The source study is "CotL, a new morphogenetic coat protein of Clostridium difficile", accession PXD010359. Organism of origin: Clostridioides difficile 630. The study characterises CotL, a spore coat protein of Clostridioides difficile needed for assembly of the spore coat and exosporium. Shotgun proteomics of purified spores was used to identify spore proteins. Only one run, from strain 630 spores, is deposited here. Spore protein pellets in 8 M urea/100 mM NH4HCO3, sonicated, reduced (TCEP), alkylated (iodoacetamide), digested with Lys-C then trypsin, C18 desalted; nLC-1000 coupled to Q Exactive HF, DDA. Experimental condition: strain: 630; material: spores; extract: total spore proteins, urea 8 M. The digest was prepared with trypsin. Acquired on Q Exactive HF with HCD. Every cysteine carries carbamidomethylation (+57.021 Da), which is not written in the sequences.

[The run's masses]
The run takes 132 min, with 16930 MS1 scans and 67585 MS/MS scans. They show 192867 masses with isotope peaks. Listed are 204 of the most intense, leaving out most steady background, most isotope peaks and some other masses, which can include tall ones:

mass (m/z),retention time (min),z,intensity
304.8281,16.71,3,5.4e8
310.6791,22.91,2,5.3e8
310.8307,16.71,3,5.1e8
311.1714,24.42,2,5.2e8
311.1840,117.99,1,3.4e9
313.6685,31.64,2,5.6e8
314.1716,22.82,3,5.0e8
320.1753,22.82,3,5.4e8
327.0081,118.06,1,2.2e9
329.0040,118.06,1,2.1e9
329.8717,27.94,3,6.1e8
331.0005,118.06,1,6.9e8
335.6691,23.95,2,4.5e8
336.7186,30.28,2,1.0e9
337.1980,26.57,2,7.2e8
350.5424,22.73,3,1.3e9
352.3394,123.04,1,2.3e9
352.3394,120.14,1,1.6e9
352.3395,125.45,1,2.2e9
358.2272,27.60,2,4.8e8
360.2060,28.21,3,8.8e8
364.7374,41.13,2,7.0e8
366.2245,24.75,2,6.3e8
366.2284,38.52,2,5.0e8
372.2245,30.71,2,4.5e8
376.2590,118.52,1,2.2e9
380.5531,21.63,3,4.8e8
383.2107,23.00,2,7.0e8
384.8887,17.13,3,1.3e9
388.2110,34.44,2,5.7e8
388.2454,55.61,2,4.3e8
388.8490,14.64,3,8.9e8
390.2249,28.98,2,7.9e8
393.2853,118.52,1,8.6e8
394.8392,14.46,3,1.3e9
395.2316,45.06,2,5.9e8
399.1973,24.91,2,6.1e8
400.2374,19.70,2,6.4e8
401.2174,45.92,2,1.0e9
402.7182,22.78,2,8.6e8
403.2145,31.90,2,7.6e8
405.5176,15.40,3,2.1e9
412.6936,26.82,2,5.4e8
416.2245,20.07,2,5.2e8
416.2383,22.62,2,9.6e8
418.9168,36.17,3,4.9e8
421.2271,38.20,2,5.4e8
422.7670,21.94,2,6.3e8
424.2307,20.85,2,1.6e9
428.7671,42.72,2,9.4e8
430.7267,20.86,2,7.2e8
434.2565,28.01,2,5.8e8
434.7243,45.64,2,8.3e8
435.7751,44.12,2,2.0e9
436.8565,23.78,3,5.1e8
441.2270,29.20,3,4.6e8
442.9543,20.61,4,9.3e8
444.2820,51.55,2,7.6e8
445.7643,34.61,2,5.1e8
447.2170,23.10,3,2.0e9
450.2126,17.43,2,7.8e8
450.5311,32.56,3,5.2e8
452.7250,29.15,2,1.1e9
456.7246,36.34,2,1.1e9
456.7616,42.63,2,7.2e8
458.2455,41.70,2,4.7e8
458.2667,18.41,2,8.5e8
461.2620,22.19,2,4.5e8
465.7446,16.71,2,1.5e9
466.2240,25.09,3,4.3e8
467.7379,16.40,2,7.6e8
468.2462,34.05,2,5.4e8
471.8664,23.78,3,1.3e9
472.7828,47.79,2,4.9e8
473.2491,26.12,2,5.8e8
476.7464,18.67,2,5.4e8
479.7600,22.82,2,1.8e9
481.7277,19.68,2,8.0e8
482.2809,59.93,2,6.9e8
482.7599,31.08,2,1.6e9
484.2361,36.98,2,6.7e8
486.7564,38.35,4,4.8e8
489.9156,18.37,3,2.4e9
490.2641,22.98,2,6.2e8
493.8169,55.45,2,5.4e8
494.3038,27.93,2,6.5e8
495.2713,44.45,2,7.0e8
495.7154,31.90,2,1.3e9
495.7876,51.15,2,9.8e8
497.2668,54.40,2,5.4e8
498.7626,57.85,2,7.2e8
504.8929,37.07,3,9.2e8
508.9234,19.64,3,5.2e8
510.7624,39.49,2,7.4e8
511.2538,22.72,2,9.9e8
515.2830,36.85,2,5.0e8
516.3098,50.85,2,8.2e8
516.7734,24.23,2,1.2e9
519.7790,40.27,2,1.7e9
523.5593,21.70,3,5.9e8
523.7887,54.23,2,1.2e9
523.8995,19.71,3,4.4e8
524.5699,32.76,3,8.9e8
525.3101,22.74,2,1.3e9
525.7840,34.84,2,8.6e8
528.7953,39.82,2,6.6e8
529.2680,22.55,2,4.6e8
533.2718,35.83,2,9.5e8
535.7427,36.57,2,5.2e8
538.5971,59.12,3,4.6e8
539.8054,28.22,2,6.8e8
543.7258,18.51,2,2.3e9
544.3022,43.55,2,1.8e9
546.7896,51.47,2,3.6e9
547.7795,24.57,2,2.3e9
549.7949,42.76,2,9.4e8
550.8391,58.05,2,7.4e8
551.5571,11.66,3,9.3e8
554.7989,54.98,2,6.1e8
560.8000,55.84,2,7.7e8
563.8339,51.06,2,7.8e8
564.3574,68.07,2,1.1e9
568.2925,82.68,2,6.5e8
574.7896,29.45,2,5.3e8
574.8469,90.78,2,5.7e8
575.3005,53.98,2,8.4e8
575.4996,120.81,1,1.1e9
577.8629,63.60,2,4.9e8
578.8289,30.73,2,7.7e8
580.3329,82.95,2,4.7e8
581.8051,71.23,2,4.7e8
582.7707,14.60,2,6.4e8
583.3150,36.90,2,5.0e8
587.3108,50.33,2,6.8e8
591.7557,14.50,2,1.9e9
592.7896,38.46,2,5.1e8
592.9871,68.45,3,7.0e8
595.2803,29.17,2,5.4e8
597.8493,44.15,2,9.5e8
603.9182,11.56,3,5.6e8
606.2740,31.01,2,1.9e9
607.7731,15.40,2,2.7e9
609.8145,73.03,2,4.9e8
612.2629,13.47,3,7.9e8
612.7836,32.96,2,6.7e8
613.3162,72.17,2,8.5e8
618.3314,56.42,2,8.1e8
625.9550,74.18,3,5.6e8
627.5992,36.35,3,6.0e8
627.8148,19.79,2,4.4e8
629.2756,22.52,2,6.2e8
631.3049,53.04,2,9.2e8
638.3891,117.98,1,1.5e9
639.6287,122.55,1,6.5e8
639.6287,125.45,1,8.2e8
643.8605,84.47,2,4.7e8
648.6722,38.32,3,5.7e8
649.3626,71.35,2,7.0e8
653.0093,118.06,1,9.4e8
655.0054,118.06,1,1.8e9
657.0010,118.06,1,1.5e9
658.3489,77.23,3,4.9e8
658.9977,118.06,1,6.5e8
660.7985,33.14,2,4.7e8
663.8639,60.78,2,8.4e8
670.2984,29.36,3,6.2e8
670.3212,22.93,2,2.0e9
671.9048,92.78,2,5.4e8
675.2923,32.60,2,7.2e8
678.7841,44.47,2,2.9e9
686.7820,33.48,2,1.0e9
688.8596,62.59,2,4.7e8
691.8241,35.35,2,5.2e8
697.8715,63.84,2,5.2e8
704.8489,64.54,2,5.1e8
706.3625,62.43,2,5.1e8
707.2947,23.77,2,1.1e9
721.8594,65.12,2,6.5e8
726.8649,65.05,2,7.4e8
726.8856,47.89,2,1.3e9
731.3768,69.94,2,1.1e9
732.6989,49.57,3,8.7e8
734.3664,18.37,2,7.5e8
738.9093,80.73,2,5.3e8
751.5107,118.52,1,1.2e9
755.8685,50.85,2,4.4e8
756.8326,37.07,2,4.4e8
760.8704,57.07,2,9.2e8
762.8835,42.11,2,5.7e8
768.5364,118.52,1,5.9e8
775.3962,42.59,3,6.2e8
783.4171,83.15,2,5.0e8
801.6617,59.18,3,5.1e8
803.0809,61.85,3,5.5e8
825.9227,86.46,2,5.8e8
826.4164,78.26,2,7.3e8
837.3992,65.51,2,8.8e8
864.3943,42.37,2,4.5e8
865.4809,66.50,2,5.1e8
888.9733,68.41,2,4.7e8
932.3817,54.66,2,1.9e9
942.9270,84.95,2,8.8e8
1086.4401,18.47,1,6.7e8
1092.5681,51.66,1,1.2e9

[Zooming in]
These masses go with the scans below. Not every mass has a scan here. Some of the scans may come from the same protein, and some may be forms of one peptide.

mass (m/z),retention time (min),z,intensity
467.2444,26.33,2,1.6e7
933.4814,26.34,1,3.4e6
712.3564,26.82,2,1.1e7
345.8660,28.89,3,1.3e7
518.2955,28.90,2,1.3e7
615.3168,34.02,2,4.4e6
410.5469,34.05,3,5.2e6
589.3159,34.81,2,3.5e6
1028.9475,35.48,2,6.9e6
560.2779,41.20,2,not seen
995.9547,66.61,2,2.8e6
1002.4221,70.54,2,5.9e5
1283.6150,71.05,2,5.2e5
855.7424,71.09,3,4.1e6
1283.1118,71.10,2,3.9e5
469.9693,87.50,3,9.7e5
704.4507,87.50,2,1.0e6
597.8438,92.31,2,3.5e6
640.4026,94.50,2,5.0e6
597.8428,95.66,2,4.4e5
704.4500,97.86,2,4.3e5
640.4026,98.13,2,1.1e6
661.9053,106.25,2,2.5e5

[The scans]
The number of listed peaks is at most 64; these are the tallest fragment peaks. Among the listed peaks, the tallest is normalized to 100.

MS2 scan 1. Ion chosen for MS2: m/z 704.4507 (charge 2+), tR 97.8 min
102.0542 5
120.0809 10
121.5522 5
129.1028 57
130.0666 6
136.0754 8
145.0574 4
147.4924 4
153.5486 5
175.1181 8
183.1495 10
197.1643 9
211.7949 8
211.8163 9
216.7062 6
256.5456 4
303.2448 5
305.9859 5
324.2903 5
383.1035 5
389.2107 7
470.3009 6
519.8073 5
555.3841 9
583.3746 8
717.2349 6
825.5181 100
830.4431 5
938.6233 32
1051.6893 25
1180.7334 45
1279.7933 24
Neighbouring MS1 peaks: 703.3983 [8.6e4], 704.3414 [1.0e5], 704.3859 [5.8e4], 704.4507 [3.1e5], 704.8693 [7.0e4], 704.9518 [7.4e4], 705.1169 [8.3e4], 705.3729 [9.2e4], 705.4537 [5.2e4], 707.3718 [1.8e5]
Marked peaks: 102.0542 (immonium E), 175.1181 (y1), 470.3009 (b4), 555.3841 (a5), 583.3746 (b5), 825.5181 (y7), 1051.6893 (y9), 1180.7334 (y10), 1279.7933 (y11)
Call: KVEILPLEVIVR
Match confidence: 99%
Competing matches: none
Source protein: Phosphoribosylaminoimidazole-succinocarboxamide synthase (purC, Q18CV5)

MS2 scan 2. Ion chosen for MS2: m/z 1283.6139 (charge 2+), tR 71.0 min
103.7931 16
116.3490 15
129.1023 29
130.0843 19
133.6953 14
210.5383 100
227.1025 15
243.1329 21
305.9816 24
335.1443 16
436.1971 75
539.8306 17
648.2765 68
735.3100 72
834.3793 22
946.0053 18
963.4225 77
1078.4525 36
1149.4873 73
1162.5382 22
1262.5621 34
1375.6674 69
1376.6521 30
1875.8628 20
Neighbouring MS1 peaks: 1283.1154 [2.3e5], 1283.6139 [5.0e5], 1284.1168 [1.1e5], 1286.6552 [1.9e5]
Marked peaks: 243.1329 (b2), 335.1443 (y2), 436.1971 (y3), 648.2765 (y5), 735.3100 (y6), 834.3793 (y7), 963.4225 (b9), 1078.4525 (y9), 1149.4873 (y10), 1262.5621 (y11), 1375.6674 (y12), 1875.8628 (y17)
Call: IEFGKDSEGNIILADEVSPDTCR selected as M+1
Match confidence: 98%
Competing matches: none
Source protein: Phosphoribosylaminoimidazole-succinocarboxamide synthase (purC, Q18CV5)

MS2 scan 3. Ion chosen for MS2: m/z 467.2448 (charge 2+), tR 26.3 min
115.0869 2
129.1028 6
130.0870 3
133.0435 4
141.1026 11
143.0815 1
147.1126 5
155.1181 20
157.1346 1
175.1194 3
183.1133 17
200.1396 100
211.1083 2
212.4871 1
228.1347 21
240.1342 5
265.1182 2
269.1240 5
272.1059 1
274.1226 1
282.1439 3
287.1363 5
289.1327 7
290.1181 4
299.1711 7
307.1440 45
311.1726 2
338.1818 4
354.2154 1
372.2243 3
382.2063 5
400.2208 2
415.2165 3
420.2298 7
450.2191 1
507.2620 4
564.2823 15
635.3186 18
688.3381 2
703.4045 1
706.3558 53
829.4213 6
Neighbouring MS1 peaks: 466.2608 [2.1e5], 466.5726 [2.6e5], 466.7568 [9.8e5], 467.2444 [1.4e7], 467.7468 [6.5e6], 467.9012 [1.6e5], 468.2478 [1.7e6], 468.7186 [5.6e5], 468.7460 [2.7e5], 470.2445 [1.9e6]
Marked peaks: 115.0869 (int AA-CO), 129.1028 (y1-H2O), 130.0870 (y1-NH3), 133.0435 (immonium C(cam)), 143.0815 (int AA), 147.1126 (y1), 200.1396 (a2), 211.1083 (b2-NH3), 228.1347 (b2), 274.1226 (int IC), 282.1439 (b3-NH3), 287.1363 (int AAGS), 289.1327 (y2-H2O), 290.1181 (y2-NH3), 299.1711 (b3), 307.1440 (y2), 420.2298 (y3), 507.2620 (y4), 564.2823 (y5), 635.3186 (y6), 706.3558 (y7)
Call: NIAAGSICK
Match confidence: 99%
Competing matches: none
Source protein: Phosphoribosylaminoimidazole-succinocarboxamide synthase (purC, Q18CV5)

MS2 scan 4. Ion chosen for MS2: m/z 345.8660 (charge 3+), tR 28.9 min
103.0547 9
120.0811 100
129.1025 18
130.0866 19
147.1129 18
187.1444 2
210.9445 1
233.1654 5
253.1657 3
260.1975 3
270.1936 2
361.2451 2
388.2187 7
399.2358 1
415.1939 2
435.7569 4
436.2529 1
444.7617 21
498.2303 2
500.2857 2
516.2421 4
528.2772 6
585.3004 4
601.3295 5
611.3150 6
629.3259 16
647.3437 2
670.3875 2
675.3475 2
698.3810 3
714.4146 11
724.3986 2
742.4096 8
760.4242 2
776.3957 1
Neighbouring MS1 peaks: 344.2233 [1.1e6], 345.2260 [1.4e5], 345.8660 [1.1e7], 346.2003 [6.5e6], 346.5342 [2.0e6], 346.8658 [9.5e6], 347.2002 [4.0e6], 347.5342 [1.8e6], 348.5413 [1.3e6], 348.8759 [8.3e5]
Marked peaks: 120.0811 (immonium F), 129.1025 (y1-H2O), 130.0866 (y1-NH3), 147.1129 (y1), 233.1654 (a2), 260.1975 (y2), 270.1936 (int LR), 361.2451 (y3), 388.2187 (y6²⁺), 399.2358 (int LRE), 415.1939 (int REE), 435.7569 (y7-H2O²⁺), 436.2529 (y7-NH3²⁺), 444.7617 (y7²⁺), 516.2421 (int REET), 528.2772 (int LREE), 675.3475 (b5), 776.3957 (b6)
Call: FLREETLK
Match confidence: 99%
Competing matches: none
Source protein: Phosphoribosylaminoimidazole-succinocarboxamide synthase (purC, Q18CV5)

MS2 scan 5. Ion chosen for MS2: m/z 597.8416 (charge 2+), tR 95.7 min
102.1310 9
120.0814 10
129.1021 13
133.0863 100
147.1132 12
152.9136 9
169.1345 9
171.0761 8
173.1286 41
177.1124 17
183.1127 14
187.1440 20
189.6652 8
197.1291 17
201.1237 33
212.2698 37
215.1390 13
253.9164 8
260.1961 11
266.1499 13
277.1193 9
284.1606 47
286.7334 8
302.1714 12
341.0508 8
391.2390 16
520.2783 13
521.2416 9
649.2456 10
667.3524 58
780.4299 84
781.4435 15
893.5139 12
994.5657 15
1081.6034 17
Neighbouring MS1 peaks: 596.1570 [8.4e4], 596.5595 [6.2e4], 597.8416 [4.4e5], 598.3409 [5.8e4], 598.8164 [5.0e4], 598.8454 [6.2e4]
Marked peaks: 120.0814 (immonium F), 129.1021 (y1-H2O), 147.1132 (y1), 173.1286 (a2), 183.1127 (b2-H2O), 187.1440 (int TI-CO), 197.1291 (int TI-H2O), 201.1237 (b2), 215.1390 (int TI), 260.1961 (y2), 277.1193 (int FE), 284.1606 (b3-H2O), 302.1714 (b3), 391.2390 (y3), 520.2783 (y4), 521.2416 (int IFEM), 667.3524 (y5), 780.4299 (y6), 893.5139 (y7), 994.5657 (y8), 1081.6034 (y9)
Call: ISTIIFEMLK
Match confidence: 99%
Competing matches: none
Source protein: Phosphoribosylaminoimidazole-succinocarboxamide synthase (purC, Q18CV5)

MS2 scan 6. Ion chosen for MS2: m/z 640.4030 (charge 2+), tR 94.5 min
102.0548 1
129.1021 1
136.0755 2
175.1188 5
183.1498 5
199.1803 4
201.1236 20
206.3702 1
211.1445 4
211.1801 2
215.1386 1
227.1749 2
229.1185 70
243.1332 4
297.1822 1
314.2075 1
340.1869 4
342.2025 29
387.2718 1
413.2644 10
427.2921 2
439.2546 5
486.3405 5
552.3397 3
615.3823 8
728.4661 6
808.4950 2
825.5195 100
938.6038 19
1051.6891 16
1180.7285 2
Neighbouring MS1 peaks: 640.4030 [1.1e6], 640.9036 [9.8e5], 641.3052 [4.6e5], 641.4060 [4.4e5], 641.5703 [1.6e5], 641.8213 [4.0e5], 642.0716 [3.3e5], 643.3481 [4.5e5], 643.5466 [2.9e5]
Relative to scan 1, this peptide measures about 128.10 Da lighter. The peaks in common include scan 1's y1, y7, y9 and y10. Shifted by that mass: that scan's b4 to 342.2025 (b3 here).
Marked peaks: 102.0548 (immonium E), 175.1188 (y1), 183.1498 (int LP-CO), 199.1803 (int IL-CO), 201.1236 (a2), 211.1445 (int LP), 215.1386 (int EI-CO), 227.1749 (int IL), 229.1185 (b2), 243.1332 (int EI), 314.2075 (a3), 340.1869 (int PLE), 342.2025 (b3), 387.2718 (y3), 413.2644 (y7²⁺), 439.2546 (int PLEV), 486.3405 (y4), 552.3397 (b5), 615.3823 (y5), 728.4661 (y6), 808.4950 (y7-NH3), 825.5195 (y7), 938.6038 (y8), 1051.6891 (y9), 1180.7285 (y10)
Call: VEILPLEVIVR
Match confidence: 99%
Competing matches: none
Source protein: Phosphoribosylaminoimidazole-succinocarboxamide synthase (purC, Q18CV5)

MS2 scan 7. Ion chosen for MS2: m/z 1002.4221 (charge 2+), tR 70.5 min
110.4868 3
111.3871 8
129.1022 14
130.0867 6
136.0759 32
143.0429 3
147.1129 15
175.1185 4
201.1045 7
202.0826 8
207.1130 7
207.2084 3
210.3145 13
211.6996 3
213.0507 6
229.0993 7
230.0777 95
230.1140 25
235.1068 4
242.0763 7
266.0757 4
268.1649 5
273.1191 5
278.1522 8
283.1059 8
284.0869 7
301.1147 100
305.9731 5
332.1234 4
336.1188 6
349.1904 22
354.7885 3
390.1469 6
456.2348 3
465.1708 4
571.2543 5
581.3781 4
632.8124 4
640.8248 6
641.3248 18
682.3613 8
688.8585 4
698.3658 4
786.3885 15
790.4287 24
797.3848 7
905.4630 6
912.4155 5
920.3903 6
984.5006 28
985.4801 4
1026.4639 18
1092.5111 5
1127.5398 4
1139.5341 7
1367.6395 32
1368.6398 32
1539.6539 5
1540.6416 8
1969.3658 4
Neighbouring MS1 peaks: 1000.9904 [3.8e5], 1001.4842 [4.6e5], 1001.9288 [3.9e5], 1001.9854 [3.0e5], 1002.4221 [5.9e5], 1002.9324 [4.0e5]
Marked peaks: 129.1022 (y1-H2O), 130.0867 (y1-NH3), 136.0759 (immonium Y), 147.1129 (y1), 201.1045 (int PM-CO), 202.0826 (a2), 207.1130 (int AY-CO), 213.0507 (b2-NH3), 229.0993 (int PM), 230.0777 (b2), 235.1068 (int AY), 273.1191 (a3), 278.1522 (y2), 283.1059 (b3-H2O), 284.0869 (b3-NH3), 301.1147 (b3), 336.1188 (int YGD), 349.1904 (y3), 571.2543 (int PMLND), 682.3613 (y6), 797.3848 (y7), 912.4155 (y8), 1026.4639 (y9), 1139.5341 (y10), 1367.6395 (y12), 1368.6398 (y12 13C)
Call: NDAYGDPMLNDDYAVAMK selected as M+1
Match confidence: 90%
Competing matches: none
Source protein: Phosphoribosylaminoimidazole-succinocarboxamide synthase (purC, Q18CV5)

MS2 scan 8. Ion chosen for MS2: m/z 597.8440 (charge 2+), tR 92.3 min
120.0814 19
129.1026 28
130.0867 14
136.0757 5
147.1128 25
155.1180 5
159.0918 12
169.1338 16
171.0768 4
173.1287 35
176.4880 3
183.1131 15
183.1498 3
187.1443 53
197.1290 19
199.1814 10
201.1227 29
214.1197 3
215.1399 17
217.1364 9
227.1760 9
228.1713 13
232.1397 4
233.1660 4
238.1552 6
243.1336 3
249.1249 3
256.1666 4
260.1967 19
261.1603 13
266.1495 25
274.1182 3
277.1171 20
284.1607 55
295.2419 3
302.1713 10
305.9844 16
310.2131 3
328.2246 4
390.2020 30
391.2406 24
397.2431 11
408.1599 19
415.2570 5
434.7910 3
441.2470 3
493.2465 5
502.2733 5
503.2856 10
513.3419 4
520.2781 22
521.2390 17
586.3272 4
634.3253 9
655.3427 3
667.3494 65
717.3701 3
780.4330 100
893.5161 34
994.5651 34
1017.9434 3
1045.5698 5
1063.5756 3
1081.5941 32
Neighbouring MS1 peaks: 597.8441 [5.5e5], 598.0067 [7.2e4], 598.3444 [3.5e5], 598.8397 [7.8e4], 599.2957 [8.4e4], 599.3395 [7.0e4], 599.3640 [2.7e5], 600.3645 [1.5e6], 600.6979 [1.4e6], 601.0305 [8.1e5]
Same precursor as scan 5, but 3 min earlier. Recurring here: that scan's y2, y3, y4, y5, y6, y7, y8 and y9.
Marked peaks: 120.0814 (immonium F), 129.1026 (y1-H2O), 130.0867 (y1-NH3), 147.1128 (y1), 173.1287 (a2), 183.1131 (b2-H2O), 187.1443 (int TI-CO), 197.1290 (int TI-H2O), 199.1814 (int II-CO), 201.1227 (b2), 215.1399 (int TI), 227.1760 (int II), 233.1660 (int IF-CO), 249.1249 (int FE-CO), 260.1967 (y2), 261.1603 (int IF), 277.1171 (int FE), 284.1607 (b3-H2O), 302.1713 (b3), 310.2131 (int TII-H2O), 328.2246 (int TII), 390.2020 (int IFE), 391.2406 (y3), 397.2431 (b4-H2O), 408.1599 (int FEM), 415.2570 (b4), 502.2733 (y4-H2O), 503.2856 (int IIFE), 520.2781 (y4), 521.2390 (int IFEM), 667.3494 (y5), 780.4330 (y6), 893.5161 (y7), 994.5651 (y8), 1081.5941 (y9)
Call: ISTIIFEMLK
Match confidence: 99%
Competing matches: none
Source protein: Phosphoribosylaminoimidazole-succinocarboxamide synthase (purC, Q18CV5)

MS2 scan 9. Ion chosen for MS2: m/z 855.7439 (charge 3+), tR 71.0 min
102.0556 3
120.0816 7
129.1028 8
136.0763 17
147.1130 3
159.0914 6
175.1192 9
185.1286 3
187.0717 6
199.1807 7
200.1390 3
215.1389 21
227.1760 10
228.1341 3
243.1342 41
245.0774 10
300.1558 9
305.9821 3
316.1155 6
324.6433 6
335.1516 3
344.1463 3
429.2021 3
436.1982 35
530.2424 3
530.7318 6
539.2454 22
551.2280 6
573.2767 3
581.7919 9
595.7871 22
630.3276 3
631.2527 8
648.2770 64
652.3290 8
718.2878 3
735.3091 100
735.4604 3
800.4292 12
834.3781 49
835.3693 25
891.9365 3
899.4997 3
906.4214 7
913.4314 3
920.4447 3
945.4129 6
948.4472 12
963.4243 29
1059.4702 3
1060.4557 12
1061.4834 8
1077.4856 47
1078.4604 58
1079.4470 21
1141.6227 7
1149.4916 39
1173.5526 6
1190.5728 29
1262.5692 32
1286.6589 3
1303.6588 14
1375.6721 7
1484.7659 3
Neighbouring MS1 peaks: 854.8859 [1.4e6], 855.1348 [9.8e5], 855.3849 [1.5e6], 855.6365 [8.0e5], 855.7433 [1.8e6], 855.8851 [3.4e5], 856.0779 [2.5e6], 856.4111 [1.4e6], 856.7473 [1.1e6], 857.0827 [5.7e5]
Marked peaks: 102.0556 (immonium E), 120.0816 (immonium F), 175.1192 (y1), 185.1286 (int LA), 187.0717 (int EG), 199.1807 (int II-CO), 200.1390 (int NI-CO), 215.1389 (a2), 227.1760 (int II), 228.1341 (int NI), 243.1342 (b2), 245.0774 (int DE), 300.1558 (int LAD), 316.1155 (int ADE), 324.6433 (y5²⁺), 335.1516 (y2), 344.1463 (int DEV), 436.1982 (y3), 530.2424 (b10-H2O²⁺), 530.7318 (b10-NH3²⁺), 539.2454 (b10²⁺), 551.2280 (y4), 595.7871 (b11²⁺), 631.2527 (y5-NH3), 648.2770 (y5), 652.3290 (b12²⁺), 718.2878 (y6-NH3), 735.3091 (y6), 834.3781 (y7), 906.4214 (b8), 1059.4702 (b10-H2O), 1060.4557 (b10-NH3), 1077.4856 (b10), 1078.4604 (y9), 1149.4916 (y10), 1173.5526 (b11-NH3), 1190.5728 (b11), 1262.5692 (y11), 1303.6588 (b12), 1375.6721 (y12)
Call: IEFGKDSEGNIILADEVSPDTCR
Match confidence: 99%
Competing matches: none
Source protein: Phosphoribosylaminoimidazole-succinocarboxamide synthase (purC, Q18CV5)

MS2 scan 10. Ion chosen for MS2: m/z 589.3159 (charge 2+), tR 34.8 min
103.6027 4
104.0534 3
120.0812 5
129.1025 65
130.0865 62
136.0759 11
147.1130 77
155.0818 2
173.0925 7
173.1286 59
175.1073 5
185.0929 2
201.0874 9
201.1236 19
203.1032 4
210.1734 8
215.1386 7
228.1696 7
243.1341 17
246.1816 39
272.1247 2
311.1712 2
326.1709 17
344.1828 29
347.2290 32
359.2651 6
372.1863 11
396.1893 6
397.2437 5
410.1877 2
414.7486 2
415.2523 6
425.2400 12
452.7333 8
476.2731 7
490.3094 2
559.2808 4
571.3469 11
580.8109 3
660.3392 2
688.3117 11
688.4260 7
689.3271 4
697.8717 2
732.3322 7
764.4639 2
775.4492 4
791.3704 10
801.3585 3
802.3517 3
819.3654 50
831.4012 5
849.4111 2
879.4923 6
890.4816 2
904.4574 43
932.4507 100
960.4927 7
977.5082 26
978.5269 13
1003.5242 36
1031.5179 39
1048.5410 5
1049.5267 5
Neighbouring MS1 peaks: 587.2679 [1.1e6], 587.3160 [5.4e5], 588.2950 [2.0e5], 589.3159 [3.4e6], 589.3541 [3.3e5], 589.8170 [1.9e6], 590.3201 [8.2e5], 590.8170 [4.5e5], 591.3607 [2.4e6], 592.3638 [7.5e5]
Marked peaks: 104.0534 (immonium M), 129.1025 (y1-H2O), 130.0865 (y1-NH3), 147.1130 (y1), 173.1286 (a2), 201.1236 (b2), 228.1696 (y2-H2O), 246.1816 (y2), 359.2651 (y3), 410.1877 (b7²⁺), 490.3094 (y4), 559.2808 (b5), 775.4492 (y6), 791.3704 (a7), 801.3585 (b7-H2O), 819.3654 (b7), 890.4816 (y7), 904.4574 (a8), 932.4507 (b8), 977.5082 (y8), 1003.5242 (a9), 1031.5179 (b9)
Call: SLSDREMLVK
Match confidence: 99%
Competing matches: none
Source protein: Phosphoribosylaminoimidazole-succinocarboxamide synthase (purC, Q18CV5)

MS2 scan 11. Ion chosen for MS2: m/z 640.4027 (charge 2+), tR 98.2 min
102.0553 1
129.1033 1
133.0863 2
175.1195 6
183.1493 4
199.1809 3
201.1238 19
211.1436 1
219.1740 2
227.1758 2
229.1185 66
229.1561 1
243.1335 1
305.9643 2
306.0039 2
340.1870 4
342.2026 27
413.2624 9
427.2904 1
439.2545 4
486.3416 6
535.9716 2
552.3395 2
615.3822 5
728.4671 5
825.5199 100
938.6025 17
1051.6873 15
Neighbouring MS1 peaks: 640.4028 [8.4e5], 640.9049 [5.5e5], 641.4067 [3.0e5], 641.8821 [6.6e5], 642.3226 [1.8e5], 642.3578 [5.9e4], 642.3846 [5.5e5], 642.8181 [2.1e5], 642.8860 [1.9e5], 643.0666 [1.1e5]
The same precursor as scan 6, but 4 min later. Recurring here: that scan's y1, y4, y5, y6, y7, y7²⁺, y8 and y9.
Marked peaks: 102.0553 (immonium E), 175.1195 (y1), 183.1493 (int LP-CO), 199.1809 (int IL-CO), 201.1238 (a2), 211.1436 (int LP), 227.1758 (int IL), 229.1185 (b2), 243.1335 (int EI), 340.1870 (int PLE), 342.2026 (b3), 413.2624 (y7²⁺), 439.2545 (int PLEV), 486.3416 (y4), 552.3395 (b5), 615.3822 (y5), 728.4671 (y6), 825.5199 (y7), 938.6025 (y8), 1051.6873 (y9)
Call: VEILPLEVIVR
Match confidence: 99%
Competing matches: none
Source protein: Phosphoribosylaminoimidazole-succinocarboxamide synthase (purC, Q18CV5)

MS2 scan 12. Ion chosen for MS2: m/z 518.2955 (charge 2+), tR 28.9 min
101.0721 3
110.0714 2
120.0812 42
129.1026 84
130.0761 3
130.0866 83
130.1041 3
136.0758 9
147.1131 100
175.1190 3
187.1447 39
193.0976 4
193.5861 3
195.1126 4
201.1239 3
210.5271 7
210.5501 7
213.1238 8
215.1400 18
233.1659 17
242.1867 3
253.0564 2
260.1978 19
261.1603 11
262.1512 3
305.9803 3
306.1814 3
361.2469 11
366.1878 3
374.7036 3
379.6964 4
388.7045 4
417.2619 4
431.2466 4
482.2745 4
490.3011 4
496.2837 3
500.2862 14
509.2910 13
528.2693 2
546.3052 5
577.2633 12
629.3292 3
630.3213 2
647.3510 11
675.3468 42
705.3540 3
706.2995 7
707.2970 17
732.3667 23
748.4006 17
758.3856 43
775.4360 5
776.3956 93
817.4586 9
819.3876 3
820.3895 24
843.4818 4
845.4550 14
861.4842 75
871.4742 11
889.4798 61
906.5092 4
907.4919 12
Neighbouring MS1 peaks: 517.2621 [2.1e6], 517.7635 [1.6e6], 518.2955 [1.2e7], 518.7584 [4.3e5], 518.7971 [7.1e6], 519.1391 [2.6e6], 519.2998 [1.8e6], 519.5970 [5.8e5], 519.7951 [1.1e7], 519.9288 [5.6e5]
Same neutral mass as scan 4, in a different charge state and at about the same time. Recurring here: scan 4's b5, b6, y1, y2 and y3.
Marked peaks: 120.0812 (immonium F), 129.1026 (y1-H2O), 130.0866 (y1-NH3), 130.1041 (y1-H2O 13C), 147.1131 (y1), 187.1447 (int TL-CO), 215.1400 (int TL), 233.1659 (a2), 242.1867 (y2-H2O), 260.1978 (y2), 261.1603 (b2), 361.2469 (y3), 379.6964 (b6-H2O²⁺), 388.7045 (b6²⁺), 417.2619 (b3), 509.2910 (p-H2O²⁺), 546.3052 (b4), 647.3510 (a5), 675.3468 (b5), 748.4006 (a6), 758.3856 (b6-H2O), 775.4360 (y6), 776.3956 (b6), 861.4842 (a7), 871.4742 (b7-H2O), 889.4798 (b7)
Call: FLREETLK
Match confidence: 99%
Competing matches: none
Source protein: Phosphoribosylaminoimidazole-succinocarboxamide synthase (purC, Q18CV5)

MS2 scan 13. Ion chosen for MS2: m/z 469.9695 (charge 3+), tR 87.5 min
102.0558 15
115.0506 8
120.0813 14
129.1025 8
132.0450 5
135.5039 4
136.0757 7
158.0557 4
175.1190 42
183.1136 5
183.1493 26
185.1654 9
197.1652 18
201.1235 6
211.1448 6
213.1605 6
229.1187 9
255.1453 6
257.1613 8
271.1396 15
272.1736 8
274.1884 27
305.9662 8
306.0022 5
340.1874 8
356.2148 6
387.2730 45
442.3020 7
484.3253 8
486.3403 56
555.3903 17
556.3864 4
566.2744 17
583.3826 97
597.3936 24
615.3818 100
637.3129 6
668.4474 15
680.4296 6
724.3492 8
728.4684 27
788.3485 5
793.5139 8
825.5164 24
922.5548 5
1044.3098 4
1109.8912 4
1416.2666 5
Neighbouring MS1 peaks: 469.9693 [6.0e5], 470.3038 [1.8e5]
The same neutral mass as scan 1, at another charge, but 10 min earlier. The peaks in common include scan 1's b5, y1 and y7.
Marked peaks: 102.0558 (immonium E), 175.1190 (y1), 185.1654 (int VI-CO), 201.1235 (int VE-CO), 211.1448 (b2-NH3), 213.1605 (int VI), 229.1187 (int VE), 257.1613 (y2-NH3), 274.1884 (y2), 340.1874 (b3-NH3), 387.2730 (y3), 486.3403 (y4), 555.3903 (a5), 583.3826 (b5), 615.3818 (y5), 680.4296 (b6), 728.4684 (y6), 793.5139 (b7), 825.5164 (y7), 922.5548 (b8)
Call: KVEILPLEVIVR
Match confidence: 99%
Competing matches: none
Source protein: Phosphoribosylaminoimidazole-succinocarboxamide synthase (purC, Q18CV5)

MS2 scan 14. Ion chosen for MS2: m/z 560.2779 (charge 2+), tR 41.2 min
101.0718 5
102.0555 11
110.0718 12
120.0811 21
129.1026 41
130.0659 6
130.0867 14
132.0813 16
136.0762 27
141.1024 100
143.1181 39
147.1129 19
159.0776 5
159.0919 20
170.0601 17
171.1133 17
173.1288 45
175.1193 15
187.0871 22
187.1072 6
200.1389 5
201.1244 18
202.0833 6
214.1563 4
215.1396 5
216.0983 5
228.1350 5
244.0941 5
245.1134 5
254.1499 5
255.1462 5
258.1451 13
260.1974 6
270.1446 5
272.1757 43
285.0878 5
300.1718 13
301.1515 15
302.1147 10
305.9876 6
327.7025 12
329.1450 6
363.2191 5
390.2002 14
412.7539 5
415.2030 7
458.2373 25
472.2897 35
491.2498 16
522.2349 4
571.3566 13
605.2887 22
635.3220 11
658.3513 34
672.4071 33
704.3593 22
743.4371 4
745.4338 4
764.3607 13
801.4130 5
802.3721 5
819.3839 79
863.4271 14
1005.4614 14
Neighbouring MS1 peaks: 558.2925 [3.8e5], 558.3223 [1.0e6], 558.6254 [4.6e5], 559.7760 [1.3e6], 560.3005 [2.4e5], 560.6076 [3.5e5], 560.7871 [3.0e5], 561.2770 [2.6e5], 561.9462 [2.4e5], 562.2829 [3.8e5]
Marked peaks: 102.0555 (immonium E), 129.1026 (y1-H2O), 130.0867 (y1-NH3), 147.1129 (y1), 159.0919 (immonium W), 258.1451 (y2-H2O), 272.1757 (a2), 300.1718 (b2), 329.1450 (int DVN), 390.2002 (y3), 415.2030 (b3), 491.2498 (y4), 605.2887 (y5), 704.3593 (y6), 802.3721 (y7-NH3), 819.3839 (y7), 1005.4614 (y8)
Call: LWDVNTNEK selected as M+1
Match confidence: 99%
Competing matches: none
Source protein: Phosphoribosylaminoimidazole-succinocarboxamide synthase (purC, Q18CV5)

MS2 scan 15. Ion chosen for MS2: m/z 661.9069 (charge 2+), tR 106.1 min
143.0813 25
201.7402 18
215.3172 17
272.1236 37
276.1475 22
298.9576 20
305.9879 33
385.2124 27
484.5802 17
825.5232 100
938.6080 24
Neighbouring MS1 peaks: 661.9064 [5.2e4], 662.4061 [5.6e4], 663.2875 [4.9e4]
Marked peaks: 143.0813 (b1), 272.1236 (b2), 385.2124 (b3), 825.5232 (y7), 938.6080 (y8)
Call: (carb)-VEILPLEVIVR
Match confidence: 35%
Competing matches: something else [65%]
Source protein: Phosphoribosylaminoimidazole-succinocarboxamide synthase (purC, Q18CV5), if the peptide is right

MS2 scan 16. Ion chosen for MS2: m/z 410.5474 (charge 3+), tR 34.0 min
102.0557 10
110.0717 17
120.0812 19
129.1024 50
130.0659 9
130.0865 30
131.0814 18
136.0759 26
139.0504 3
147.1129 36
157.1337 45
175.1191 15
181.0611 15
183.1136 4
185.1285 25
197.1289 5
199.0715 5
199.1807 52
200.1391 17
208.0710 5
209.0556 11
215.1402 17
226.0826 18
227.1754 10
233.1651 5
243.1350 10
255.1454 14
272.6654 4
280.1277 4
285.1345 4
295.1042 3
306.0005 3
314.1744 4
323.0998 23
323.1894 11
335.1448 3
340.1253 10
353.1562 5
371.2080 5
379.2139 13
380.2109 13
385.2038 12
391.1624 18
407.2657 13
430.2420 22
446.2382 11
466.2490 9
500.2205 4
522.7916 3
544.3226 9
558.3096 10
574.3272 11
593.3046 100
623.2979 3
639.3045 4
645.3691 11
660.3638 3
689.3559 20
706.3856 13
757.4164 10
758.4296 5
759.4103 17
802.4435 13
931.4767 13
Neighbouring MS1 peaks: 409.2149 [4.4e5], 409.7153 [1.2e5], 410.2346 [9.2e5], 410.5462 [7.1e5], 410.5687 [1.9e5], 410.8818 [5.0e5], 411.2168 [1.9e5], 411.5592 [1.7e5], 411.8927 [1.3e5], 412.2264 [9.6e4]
Marked peaks: 102.0557 (a1), 110.0717 (immonium H), 120.0812 (immonium F), 129.1024 (y1-H2O), 130.0865 (y1-NH3), 147.1129 (y1), 226.0826 (b2-H2O), 272.6654 (y4²⁺), 323.1894 (y5²⁺), 335.1448 (int NTH-H2O), 340.1253 (b3-H2O), 353.1562 (int NTH), 371.2080 (y6-H2O²⁺), 380.2109 (y6²⁺), 407.2657 (y3), 544.3226 (y4), 645.3691 (y5), 759.4103 (y6)
Call: ENNINTHFIK
Match confidence: 99%
Competing matches: none
Source protein: Phosphoribosylaminoimidazole-succinocarboxamide synthase (purC, Q18CV5)

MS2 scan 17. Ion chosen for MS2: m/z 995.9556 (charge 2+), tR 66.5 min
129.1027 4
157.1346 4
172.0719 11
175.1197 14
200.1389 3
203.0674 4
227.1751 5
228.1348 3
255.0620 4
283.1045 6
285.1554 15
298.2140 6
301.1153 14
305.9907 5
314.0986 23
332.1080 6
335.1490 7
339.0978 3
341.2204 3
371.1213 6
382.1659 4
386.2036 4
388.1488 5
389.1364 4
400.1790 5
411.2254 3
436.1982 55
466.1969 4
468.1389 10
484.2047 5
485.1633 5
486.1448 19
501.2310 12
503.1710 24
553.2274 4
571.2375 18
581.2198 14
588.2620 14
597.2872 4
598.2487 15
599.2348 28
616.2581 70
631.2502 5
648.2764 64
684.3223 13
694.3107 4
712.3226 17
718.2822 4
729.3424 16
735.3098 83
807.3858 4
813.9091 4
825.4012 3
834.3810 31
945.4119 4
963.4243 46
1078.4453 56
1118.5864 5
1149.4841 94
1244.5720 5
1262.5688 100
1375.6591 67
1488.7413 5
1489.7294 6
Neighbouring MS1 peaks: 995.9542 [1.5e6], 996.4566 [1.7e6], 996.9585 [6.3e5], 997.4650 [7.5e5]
Relative to scan 9, this peptide measures about 574.31 Da lighter. Recurring here: that scan's y3, y5, y6, y7, y9, y10, y11 and y12. Shifted by that mass: that scan's b8 to 332.1080 (b3 here), b10 to 503.1710 (b5 here), b11 to 616.2581 (b6 here), b12 to 729.3424 (b7 here).
Marked peaks: 172.0719 (int GN), 175.1197 (y1), 200.1389 (int NI-CO), 203.0674 (b2), 227.1751 (int II), 228.1348 (int NI), 283.1045 (int EGN-H2O), 285.1554 (int GNI), 298.2140 (int ILA), 301.1153 (int EGN), 314.0986 (b3-H2O), 332.1080 (b3), 335.1490 (y2), 341.2204 (int NII), 371.1213 (b4-H2O), 388.1488 (int SEGN), 389.1364 (b4), 436.1982 (y3), 485.1633 (b5-H2O), 486.1448 (b5-NH3), 503.1710 (b5), 588.2620 (a6), 598.2487 (b6-H2O), 599.2348 (b6-NH3), 616.2581 (b6), 631.2502 (y5-NH3), 648.2764 (y5), 712.3226 (b7-NH3), 718.2822 (y6-NH3), 729.3424 (b7), 735.3098 (y6), 825.4012 (b8-NH3), 834.3810 (y7), 945.4119 (y8-H2O), 963.4243 (y8), 1078.4453 (y9), 1149.4841 (y10), 1244.5720 (y11-H2O), 1262.5688 (y11), 1375.6591 (y12), 1488.7413 (y13)
Call: DSEGNIILADEVSPDTCR
Match confidence: 99%
Competing matches: none
Source protein: Phosphoribosylaminoimidazole-succinocarboxamide synthase (purC, Q18CV5)

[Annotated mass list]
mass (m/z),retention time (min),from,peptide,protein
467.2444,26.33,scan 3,NIAAGSICK,purC
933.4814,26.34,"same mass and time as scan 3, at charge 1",NIAAGSICK,purC
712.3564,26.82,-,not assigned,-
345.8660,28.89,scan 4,FLREETLK,purC
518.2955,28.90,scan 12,FLREETLK,purC
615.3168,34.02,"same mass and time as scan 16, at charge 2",ENNINTHFIK,purC
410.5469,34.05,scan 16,ENNINTHFIK,purC
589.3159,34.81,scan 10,SLSDREMLVK,purC
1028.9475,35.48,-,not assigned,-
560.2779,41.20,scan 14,LWDVNTNEK selected as M+1,purC
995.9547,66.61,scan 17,DSEGNIILADEVSPDTCR,purC
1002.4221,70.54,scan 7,NDAYGDPMLNDDYAVAMK selected as M+1,purC
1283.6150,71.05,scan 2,IEFGKDSEGNIILADEVSPDTCR selected as M+1,purC
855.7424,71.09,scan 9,IEFGKDSEGNIILADEVSPDTCR,purC
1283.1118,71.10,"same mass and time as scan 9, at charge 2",IEFGKDSEGNIILADEVSPDTCR,purC
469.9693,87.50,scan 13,KVEILPLEVIVR,purC
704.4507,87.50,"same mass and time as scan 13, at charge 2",KVEILPLEVIVR,purC
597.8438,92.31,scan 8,ISTIIFEMLK,purC
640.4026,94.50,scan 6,VEILPLEVIVR,purC
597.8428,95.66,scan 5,ISTIIFEMLK,purC
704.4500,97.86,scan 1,KVEILPLEVIVR,purC
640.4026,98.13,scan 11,VEILPLEVIVR,purC
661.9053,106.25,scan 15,(carb)-VEILPLEVIVR (only a guess),"purC, if the peptide is right"

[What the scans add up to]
- Scans 1, 2, 3, 4, 5, 6, 7, 8, 9, 10, 11, 12, 13, 14, 16 and 17: 11 peptides of Phosphoribosylaminoimidazole-succinocarboxamide synthase (purC, Q18CV5). These scans cover residues 49-99, 120-137, 146-153 and 174-205 of its 232 residues. Scan 15 may belong here too.